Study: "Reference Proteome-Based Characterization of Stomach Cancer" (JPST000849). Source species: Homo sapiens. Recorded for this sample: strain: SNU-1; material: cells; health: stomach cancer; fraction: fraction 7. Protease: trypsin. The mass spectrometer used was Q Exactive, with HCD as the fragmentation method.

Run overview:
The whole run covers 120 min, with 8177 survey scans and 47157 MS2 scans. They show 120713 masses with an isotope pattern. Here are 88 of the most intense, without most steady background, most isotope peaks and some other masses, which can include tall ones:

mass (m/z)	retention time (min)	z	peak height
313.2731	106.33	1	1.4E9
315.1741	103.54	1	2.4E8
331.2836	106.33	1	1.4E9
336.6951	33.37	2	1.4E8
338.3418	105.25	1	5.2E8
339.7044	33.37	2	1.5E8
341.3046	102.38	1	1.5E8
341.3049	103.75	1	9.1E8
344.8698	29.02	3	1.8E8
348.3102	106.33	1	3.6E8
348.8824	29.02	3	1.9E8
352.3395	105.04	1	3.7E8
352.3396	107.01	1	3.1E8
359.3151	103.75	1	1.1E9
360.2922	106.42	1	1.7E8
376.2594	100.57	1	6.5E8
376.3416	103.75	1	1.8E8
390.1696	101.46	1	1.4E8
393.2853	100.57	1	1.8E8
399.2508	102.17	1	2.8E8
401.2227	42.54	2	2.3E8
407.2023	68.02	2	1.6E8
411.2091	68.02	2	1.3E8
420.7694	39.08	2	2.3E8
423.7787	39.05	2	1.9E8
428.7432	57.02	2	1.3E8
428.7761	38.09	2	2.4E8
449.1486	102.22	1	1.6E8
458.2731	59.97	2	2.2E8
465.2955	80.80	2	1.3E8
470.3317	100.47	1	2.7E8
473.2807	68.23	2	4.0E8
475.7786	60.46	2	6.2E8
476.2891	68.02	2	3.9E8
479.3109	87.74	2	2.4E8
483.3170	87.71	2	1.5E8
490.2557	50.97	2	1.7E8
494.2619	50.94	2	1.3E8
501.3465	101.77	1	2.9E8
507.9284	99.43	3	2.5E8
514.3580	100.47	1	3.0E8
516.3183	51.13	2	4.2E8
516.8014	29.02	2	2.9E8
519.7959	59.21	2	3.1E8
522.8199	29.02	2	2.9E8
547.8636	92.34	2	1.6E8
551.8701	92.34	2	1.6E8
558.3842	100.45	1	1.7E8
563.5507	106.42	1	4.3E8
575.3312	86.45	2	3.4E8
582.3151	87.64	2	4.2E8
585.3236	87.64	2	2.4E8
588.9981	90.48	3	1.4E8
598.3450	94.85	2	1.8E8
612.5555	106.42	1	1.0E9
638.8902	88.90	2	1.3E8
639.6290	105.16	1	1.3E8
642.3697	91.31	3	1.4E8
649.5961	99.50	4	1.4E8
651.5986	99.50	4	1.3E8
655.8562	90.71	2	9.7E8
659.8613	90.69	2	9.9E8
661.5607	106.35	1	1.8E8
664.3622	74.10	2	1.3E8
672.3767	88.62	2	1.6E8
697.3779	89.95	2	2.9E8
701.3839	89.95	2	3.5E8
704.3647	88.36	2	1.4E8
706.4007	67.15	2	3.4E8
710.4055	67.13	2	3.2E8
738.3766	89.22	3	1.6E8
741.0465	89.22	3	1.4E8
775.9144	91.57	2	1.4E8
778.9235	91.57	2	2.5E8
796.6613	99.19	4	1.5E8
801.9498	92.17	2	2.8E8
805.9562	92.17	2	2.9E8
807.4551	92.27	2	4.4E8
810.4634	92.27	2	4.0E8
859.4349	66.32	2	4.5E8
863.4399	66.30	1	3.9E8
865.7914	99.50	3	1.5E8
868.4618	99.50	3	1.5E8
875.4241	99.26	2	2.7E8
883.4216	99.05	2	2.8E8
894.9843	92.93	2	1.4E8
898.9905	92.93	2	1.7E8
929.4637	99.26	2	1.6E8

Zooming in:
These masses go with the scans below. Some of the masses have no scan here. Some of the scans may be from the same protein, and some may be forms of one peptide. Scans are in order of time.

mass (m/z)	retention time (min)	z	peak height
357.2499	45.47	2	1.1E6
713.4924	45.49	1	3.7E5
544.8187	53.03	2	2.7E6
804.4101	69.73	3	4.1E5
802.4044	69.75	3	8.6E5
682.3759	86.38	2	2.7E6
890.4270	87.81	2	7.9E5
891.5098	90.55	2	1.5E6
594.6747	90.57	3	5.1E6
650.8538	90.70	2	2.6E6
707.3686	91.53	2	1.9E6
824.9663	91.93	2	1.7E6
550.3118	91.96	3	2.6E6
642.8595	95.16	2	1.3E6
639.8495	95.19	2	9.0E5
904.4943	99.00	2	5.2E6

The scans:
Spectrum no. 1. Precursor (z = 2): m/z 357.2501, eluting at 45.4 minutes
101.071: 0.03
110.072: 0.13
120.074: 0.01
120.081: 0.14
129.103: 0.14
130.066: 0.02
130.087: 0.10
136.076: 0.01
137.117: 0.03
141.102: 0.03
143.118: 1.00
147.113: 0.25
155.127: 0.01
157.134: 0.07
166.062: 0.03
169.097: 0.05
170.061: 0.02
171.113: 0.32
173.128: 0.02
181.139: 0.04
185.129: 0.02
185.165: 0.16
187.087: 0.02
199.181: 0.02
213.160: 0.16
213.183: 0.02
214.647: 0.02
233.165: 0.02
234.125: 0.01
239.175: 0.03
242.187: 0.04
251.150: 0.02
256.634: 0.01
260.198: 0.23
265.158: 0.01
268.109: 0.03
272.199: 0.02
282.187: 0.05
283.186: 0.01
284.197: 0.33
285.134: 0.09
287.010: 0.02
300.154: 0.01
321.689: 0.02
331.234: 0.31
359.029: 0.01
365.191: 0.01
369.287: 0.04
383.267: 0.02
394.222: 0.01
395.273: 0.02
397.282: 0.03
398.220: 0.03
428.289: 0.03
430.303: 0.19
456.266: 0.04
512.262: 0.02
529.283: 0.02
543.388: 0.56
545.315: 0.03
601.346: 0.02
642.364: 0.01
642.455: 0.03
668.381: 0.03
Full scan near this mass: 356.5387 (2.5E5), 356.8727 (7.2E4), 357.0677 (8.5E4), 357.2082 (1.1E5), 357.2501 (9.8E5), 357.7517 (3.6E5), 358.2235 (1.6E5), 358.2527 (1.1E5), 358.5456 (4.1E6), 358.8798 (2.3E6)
First choice: AVLVALK (prob. 99%)
Source protein: Valine--tRNA ligase (VARS1, P26640) (or a close relative)
Fragment ions: 129.10 [y1-H2O] | 130.09 [y1-NH3] | 143.12 [a2] | 147.11 [y1] | 157.13 [internal AL-CO] | 171.11 [b2] | 185.13 [internal AL] | 185.17 [internal VL-CO] | 213.16 [internal VL] | 242.19 [y2-H2O] | 260.20 [y2] | 272.20 [y5++] | 284.20 [b3] | 331.23 [y3] | 383.27 [b4] | 397.28 [internal LVAL] | 430.30 [y4] | 543.39 [y5] | 642.46 [y6]

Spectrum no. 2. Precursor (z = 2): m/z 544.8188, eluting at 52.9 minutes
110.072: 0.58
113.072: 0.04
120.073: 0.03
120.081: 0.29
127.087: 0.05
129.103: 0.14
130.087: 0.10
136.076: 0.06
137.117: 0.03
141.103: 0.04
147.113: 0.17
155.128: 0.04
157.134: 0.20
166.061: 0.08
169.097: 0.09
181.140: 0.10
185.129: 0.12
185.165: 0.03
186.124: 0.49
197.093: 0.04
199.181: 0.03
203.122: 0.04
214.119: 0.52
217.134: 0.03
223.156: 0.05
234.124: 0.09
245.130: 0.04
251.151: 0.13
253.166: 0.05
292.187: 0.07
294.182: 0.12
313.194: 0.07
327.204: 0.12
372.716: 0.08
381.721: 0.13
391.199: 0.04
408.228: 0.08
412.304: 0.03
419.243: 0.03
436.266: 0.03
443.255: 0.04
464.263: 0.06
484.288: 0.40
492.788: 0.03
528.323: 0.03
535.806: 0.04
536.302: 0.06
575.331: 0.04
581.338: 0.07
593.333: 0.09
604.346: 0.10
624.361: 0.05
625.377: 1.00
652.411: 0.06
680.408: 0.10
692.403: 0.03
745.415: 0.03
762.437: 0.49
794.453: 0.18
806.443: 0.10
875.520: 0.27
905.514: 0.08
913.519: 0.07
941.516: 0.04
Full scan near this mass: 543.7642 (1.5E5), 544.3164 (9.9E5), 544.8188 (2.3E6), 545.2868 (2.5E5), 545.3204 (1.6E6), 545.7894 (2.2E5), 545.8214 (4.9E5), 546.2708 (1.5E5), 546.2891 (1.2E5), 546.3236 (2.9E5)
First choice: NVIHPFLSR(+6) (prob. 98%)
Source protein: Valine--tRNA ligase (VARS1, P26640)
Fragment ions: 110.07 [imm. H] | 120.08 [imm. F] | 181.14 [y1] | 186.12 [a2] | 197.09 [b2-NH3] | 214.12 [b2] | 217.13 [internal PF-CO] | 223.16 [internal IH-CO] | 245.13 [internal PF] | 251.15 [internal IH] | 313.19 [y5++] | 327.20 [b3] | 372.72 [y6-H2O++] | 381.72 [y6++] | 436.27 [a4] | 464.26 [b4] | 528.32 [y4] | 536.30 [parent-NH3++] | 625.38 [y5] | 745.42 [y6-NH3] | 762.44 [y6] | 875.52 [y7]

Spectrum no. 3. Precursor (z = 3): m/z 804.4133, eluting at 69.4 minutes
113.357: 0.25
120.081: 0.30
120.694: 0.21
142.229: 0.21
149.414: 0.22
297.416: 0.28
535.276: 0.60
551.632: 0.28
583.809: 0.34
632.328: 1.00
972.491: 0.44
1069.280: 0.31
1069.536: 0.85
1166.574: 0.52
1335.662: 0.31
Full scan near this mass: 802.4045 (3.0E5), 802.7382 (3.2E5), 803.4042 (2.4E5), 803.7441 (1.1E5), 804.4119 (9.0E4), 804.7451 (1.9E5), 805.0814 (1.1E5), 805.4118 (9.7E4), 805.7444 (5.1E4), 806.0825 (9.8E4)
First choice: IPMTPTSSFVSPPPPTASPHSNR(+6) (prob. 60%); else something else (prob. 40%)
Source protein: Interferon regulatory factor 2-binding protein 2 (IRF2BP2, Q7Z5L9), if the peptide is right
Fragment ions: 120.08 [imm. F] | 535.28 [y10++] | 632.33 [y12++] | 972.49 [y9] | 1069.54 [y10]

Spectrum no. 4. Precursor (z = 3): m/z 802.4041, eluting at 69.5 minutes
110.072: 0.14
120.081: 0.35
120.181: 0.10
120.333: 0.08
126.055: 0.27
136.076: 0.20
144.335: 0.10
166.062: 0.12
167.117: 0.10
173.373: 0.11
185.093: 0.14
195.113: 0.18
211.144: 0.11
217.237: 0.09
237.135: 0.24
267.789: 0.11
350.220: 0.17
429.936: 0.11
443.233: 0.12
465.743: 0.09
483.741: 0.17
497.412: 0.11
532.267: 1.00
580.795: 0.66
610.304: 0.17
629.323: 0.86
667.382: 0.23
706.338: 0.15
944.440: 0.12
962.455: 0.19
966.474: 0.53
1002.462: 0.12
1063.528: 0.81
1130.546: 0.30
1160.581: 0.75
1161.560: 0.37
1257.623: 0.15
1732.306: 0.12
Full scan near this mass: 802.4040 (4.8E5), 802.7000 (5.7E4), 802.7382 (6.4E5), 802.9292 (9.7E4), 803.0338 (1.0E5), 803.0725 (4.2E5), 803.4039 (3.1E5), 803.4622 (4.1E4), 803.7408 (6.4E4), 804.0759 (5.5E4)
First choice: IPMTPTSSFVSPPPPTASPHSNR (prob. 90%)
Source protein: Interferon regulatory factor 2-binding protein 2 (IRF2BP2, Q7Z5L9)
Fragment ions: 110.07 [imm. H] | 120.08 [imm. F] | 167.12 [internal PP-CO] | 185.09 [internal SP] | 195.11 [internal PP] | 211.14 [b2] | 443.23 [b4] | 483.74 [y9++] | 532.27 [y10++] | 580.80 [y11++] | 610.30 [y5] | 629.32 [y12++] | 962.46 [b9] | 966.47 [y9] | 1063.53 [y10] | 1130.55 [b11-H2O] | 1160.58 [y11] | 1257.62 [y12]

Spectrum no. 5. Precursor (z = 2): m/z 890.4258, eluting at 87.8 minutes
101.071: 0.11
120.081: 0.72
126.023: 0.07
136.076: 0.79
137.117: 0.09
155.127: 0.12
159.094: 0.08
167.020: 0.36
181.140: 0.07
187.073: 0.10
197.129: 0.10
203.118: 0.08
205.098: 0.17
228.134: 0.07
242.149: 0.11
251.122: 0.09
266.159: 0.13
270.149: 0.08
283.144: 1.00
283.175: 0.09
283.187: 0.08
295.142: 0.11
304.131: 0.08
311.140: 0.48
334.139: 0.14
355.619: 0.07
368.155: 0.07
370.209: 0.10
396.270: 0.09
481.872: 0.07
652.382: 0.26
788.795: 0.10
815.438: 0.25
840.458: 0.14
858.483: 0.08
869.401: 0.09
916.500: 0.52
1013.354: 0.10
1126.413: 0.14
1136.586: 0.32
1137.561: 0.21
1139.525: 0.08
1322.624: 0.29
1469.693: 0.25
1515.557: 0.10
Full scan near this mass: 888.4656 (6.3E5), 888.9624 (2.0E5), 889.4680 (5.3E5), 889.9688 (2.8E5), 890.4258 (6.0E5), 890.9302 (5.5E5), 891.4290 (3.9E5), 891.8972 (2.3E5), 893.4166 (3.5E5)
First choice: YFFGEGYTYGAQLQK(+8) (prob. 99%)
Source protein: RNA demethylase ALKBH5 (ALKBH5, Q6P6C2)
Fragment ions: 101.07 [imm. Q] | 120.08 [imm. F] | 136.08 [imm. Y] | 137.12 [y1-H2O] | 155.13 [y1] | 187.07 [internal GE] | 205.10 [internal FG] | 242.15 [internal QL] | 266.16 [y2-NH3] | 283.14 [a2] | 283.19 [y2] | 295.14 [internal FF] | 311.14 [b2] | 334.14 [internal FGE] | 370.21 [internal QLQ] | 396.27 [y3] | 652.38 [y6] | 916.50 [y8] | 1136.59 [y10]

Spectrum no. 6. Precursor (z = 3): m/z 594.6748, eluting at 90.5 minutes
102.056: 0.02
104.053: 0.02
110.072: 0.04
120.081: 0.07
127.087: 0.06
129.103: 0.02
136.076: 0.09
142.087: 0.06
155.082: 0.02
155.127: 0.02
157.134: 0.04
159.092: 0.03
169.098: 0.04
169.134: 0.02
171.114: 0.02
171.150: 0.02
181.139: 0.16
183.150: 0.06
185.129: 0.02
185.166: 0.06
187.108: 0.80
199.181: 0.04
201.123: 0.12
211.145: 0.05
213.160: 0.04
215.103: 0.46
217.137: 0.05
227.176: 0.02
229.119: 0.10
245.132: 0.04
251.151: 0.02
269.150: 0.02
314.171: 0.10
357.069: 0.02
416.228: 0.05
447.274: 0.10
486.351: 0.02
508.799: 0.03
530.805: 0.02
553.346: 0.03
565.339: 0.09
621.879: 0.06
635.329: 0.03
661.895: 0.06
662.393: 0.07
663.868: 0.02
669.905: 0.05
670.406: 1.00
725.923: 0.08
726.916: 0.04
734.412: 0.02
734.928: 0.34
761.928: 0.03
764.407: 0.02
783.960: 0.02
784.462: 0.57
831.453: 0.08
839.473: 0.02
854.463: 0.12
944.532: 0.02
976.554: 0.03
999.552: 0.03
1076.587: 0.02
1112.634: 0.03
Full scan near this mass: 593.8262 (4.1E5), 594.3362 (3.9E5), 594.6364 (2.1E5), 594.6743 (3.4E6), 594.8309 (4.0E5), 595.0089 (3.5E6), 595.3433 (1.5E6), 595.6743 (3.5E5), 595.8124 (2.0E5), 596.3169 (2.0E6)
First choice: DVVEPLLR(+6)PQWYVR(+6) (prob. 99%)
Source protein: Valine--tRNA ligase (VARS1, P26640)
Fragment ions: 102.06 [imm. E] | 136.08 [imm. Y] | 159.09 [imm. W] | 181.14 [y1] | 183.15 [internal PL-CO] | 187.11 [a2] | 199.18 [internal LL-CO] | 201.12 [internal VE-CO] | 211.15 [internal PL] | 215.10 [b2] | 227.18 [internal LL] | 229.12 [internal VE] | 314.17 [b3] | 486.35 [internal PLLR(+6)] | 508.80 [y7++] | 565.34 [y8++] | 621.88 [y9++] | 661.90 [y10-NH3++] | 662.39 [y10-NH3++ isotope] | 670.41 [y10++] | 725.92 [y11-H2O++] | 734.93 [y11++] | 784.46 [y12++] | 854.46 [y6] | 999.55 [y7-NH3] | 1112.63 [y8-NH3]

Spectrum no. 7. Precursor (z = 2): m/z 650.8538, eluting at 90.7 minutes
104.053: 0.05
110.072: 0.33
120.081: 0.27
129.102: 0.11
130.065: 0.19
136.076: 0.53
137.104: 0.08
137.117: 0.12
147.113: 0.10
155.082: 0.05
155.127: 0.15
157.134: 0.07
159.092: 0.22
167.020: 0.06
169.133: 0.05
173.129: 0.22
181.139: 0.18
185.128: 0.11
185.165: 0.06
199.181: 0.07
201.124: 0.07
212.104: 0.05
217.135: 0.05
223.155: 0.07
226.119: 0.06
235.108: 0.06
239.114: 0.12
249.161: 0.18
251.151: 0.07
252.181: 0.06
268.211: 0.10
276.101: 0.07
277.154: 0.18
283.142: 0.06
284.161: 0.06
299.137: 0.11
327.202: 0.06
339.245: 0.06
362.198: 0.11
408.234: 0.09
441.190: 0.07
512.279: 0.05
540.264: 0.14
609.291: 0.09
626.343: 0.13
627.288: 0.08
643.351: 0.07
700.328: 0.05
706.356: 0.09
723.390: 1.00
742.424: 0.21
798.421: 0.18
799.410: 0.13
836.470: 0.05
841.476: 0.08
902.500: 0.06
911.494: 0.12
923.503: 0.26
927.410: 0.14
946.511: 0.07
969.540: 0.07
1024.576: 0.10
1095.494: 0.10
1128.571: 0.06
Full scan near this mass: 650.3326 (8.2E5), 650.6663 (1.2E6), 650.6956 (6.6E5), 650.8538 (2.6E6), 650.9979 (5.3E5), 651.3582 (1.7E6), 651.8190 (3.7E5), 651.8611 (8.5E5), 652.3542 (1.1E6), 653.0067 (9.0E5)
First choice: ALM(ox)QVVDFLSR(+6) (prob. 80%); else something else (prob. 20%)
Source protein: NIF3-like protein 1 (NIF3L1, Q9GZT8), if the peptide is right
Fragment ions: 104.05 [imm. M] | 120.08 [imm. F] | 157.13 [a2] | 181.14 [y1] | 185.13 [b2] | 643.35 [y5] | 742.42 [y6] | 841.48 [y7] | 969.54 [y8]

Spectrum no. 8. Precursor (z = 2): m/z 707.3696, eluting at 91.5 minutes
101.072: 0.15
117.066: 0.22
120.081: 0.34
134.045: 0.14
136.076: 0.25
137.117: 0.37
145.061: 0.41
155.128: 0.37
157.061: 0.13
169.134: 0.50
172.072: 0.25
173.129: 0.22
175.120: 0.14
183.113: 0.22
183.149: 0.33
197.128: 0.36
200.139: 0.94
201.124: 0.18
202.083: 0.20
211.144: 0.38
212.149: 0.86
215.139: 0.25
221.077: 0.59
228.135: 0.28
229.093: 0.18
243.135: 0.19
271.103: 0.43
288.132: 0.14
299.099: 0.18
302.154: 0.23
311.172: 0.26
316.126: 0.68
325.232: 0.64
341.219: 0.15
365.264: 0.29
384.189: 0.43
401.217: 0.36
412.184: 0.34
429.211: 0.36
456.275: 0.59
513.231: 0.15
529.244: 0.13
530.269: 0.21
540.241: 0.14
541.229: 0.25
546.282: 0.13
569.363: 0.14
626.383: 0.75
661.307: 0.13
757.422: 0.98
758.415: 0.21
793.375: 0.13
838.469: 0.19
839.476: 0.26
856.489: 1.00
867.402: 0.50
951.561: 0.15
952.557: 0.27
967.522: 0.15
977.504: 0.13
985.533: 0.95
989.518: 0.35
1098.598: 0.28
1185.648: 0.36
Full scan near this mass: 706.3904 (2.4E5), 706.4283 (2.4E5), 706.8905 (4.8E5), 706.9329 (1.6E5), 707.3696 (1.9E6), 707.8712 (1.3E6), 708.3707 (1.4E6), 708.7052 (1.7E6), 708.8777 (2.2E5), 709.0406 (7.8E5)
First choice: SGGNLEVMGLMLGK(+8) (prob. 99%)
Source protein: COP9 signalosome complex subunit 5 (COPS5, Q92905)
Fragment ions: 117.07 [a2] | 137.12 [y1-H2O] | 145.06 [b2] | 155.13 [y1] | 172.07 [internal GN] | 200.14 [internal NL-CO] | 202.08 [b3] | 212.15 [y2] | 215.14 [internal LE-CO] | 228.14 [internal NL] | 229.09 [internal GGN] | 243.14 [internal LE] | 288.13 [a4] | 299.10 [b4-NH3] | 302.15 [internal MGL] | 316.13 [b4] | 325.23 [y3] | 401.22 [a5] | 412.18 [b5-NH3] | 429.21 [b5] | 456.28 [y4] | 540.24 [b6-H2O] | 541.23 [b6-NH3] | 569.36 [y5] | 626.38 [y6] | 757.42 [y7] | 856.49 [y8] | 967.52 [y9-H2O] | 985.53 [y9]

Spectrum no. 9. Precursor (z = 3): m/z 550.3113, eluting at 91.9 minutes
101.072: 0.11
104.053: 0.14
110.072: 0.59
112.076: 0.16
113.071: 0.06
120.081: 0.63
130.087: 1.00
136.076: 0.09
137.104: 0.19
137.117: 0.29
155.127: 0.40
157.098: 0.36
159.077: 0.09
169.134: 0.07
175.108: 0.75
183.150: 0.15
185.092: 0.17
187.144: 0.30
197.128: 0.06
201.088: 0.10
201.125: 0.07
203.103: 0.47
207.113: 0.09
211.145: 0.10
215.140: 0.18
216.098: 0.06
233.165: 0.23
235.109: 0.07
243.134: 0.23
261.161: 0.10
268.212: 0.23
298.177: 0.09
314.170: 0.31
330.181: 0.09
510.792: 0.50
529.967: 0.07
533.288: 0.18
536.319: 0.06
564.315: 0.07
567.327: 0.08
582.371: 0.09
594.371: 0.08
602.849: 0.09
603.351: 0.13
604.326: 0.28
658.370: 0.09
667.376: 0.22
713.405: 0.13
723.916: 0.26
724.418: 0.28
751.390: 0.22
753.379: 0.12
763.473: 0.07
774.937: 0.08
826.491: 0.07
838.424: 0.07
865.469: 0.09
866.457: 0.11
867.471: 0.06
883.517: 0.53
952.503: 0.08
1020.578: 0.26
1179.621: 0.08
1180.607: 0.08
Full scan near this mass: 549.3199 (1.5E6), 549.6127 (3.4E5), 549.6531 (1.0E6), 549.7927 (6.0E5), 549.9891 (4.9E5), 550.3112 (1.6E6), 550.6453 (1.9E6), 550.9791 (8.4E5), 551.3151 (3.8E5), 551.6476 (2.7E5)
First choice: TTIEAIHGLMSQVIK(+8) (prob. 99%)
Source protein: COP9 signalosome complex subunit 5 (COPS5, Q92905)
Fragment ions: 101.07 [imm. Q] | 104.05 [imm. M] | 110.07 [imm. H] | 137.12 [y1-H2O] | 155.13 [y1] | 175.11 [a2] | 185.09 [b2-H2O] | 187.14 [internal TI-CO] | 197.13 [internal TI-H2O] | 201.09 [internal EA] | 203.10 [b2] | 215.14 [internal TI] | 216.10 [internal SQ] | 243.13 [internal IE] | 268.21 [y2] | 298.18 [b3-H2O] | 314.17 [internal IEA] | 510.79 [y9++] | 582.37 [y5] | 602.85 [y11++] | 603.35 [y11++ isotope] | 658.37 [y12-H2O++] | 667.38 [y12++] | 713.41 [y6] | 723.92 [y13++] | 724.42 [y13++ isotope] | 826.49 [y7] | 883.52 [y8] | 1020.58 [y9]

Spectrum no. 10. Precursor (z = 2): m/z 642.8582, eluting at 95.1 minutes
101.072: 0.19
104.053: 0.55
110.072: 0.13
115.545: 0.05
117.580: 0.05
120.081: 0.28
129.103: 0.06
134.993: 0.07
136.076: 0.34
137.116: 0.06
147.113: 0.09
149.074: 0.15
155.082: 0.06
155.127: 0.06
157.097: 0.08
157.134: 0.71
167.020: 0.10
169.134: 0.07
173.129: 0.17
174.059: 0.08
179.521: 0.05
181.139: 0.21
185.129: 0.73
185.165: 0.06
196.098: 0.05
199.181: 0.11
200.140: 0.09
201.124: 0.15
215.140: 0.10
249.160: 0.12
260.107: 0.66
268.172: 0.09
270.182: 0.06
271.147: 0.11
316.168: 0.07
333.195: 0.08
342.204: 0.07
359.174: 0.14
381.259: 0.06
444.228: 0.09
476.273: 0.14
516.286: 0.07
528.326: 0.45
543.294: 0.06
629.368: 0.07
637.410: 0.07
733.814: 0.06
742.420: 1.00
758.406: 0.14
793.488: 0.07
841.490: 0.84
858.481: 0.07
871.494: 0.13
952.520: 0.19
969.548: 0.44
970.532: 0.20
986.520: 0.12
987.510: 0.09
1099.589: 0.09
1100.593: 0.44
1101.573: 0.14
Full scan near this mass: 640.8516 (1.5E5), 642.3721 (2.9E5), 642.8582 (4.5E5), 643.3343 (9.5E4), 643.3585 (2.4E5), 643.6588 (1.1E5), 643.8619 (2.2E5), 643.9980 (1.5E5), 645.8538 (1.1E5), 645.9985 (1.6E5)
First choice: ALMQVVDFLSR(+6) (prob. 99%)
Source protein: NIF3-like protein 1 (NIF3L1, Q9GZT8)
Fragment ions: 101.07 [imm. Q] | 104.05 [imm. M] | 120.08 [imm. F] | 157.13 [a2] | 173.13 [internal LS-CO] | 181.14 [y1] | 185.13 [b2] | 201.12 [internal LS] | 260.11 [internal MQ] | 268.17 [y2] | 316.17 [b3] | 359.17 [internal MQV] | 381.26 [y3] | 444.23 [b4] | 476.27 [y8-H2O++] | 528.33 [y4] | 543.29 [b5] | 742.42 [y6] | 841.49 [y7] | 952.52 [y8-NH3] | 969.55 [y8] | 1100.59 [y9]

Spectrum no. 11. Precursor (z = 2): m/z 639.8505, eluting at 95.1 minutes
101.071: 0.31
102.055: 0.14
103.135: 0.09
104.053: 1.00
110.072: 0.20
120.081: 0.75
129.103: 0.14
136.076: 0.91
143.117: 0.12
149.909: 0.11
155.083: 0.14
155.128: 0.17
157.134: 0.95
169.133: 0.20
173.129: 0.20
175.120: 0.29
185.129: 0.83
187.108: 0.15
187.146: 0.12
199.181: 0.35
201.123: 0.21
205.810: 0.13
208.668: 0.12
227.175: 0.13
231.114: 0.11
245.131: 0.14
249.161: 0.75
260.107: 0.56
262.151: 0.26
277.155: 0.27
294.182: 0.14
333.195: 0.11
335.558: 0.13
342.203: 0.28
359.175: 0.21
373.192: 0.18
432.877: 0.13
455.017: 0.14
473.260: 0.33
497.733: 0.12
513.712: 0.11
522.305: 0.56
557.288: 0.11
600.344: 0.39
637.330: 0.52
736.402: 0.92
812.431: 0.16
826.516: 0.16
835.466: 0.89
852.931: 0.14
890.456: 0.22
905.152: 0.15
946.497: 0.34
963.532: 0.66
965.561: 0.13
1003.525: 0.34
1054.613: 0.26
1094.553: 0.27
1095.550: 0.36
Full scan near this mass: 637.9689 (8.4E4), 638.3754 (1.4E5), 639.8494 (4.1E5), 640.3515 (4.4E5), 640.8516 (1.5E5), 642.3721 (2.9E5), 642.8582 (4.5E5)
Relative to scan 10, the neutral mass is about 6.02 Da lighter. The peaks in common include that scan's b2. Shifted by that mass: that scan's y1 to 175.12, y2 to 262.15, y4 to 522.31, y6 to 736.40, y7 to 835.47.
First choice: ALMQVVDFLSR (prob. 99%)
Source protein: NIF3-like protein 1 (NIF3L1, Q9GZT8)
Fragment ions: 101.07 [imm. Q] | 104.05 [imm. M] | 120.08 [imm. F] | 157.13 [a2] | 173.13 [internal LS-CO] | 175.12 [y1] | 185.13 [b2] | 201.12 [internal LS] | 245.13 [internal LM] | 260.11 [internal MQ] | 262.15 [y2] | 359.18 [internal MQV] | 373.19 [internal LMQ] | 473.26 [y8-H2O++] | 522.31 [y4] | 637.33 [y5] | 736.40 [y6] | 835.47 [y7] | 946.50 [y8-NH3] | 963.53 [y8] | 1094.55 [y9] | 1095.55 [y9 isotope]

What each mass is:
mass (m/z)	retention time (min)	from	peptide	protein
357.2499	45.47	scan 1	AVLVALK	VARS1 (or a close relative)
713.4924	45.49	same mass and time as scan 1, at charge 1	AVLVALK	VARS1 (or a close relative)
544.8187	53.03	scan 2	NVIHPFLSR(+6)	VARS1
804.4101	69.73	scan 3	IPMTPTSSFVSPPPPTASPHSNR(+6) (uncertain)	IRF2BP2, if the peptide is right
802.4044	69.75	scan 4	IPMTPTSSFVSPPPPTASPHSNR	IRF2BP2
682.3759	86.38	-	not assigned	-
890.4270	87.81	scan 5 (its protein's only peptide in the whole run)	YFFGEGYTYGAQLQK(+8)	ALKBH5 (rests on one peptide)
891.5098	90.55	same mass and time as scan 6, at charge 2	DVVEPLLR(+6)PQWYVR(+6)	VARS1
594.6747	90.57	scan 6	DVVEPLLR(+6)PQWYVR(+6)	VARS1
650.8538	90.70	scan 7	ALM(ox)QVVDFLSR(+6) (uncertain)	NIF3L1, if the peptide is right
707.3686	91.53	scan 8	SGGNLEVMGLMLGK(+8)	COPS5
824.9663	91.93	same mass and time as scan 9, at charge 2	TTIEAIHGLMSQVIK(+8)	COPS5
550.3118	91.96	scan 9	TTIEAIHGLMSQVIK(+8)	COPS5
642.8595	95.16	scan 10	ALMQVVDFLSR(+6)	NIF3L1
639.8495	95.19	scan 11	ALMQVVDFLSR	NIF3L1
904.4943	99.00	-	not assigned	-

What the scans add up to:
- Scans 1, 2 and 6: 3 peptides of Valine--tRNA ligase (VARS1, P26640). These scans cover residues 563-571, 639-645 and 668-681 of its 1264 residues. 1 of the peptides could also come from a close relative.
- Scans 8 and 9: 2 peptides of COP9 signalosome complex subunit 5 (COPS5, Q92905). These scans cover residues 71-84 and 310-324 of its 334 residues.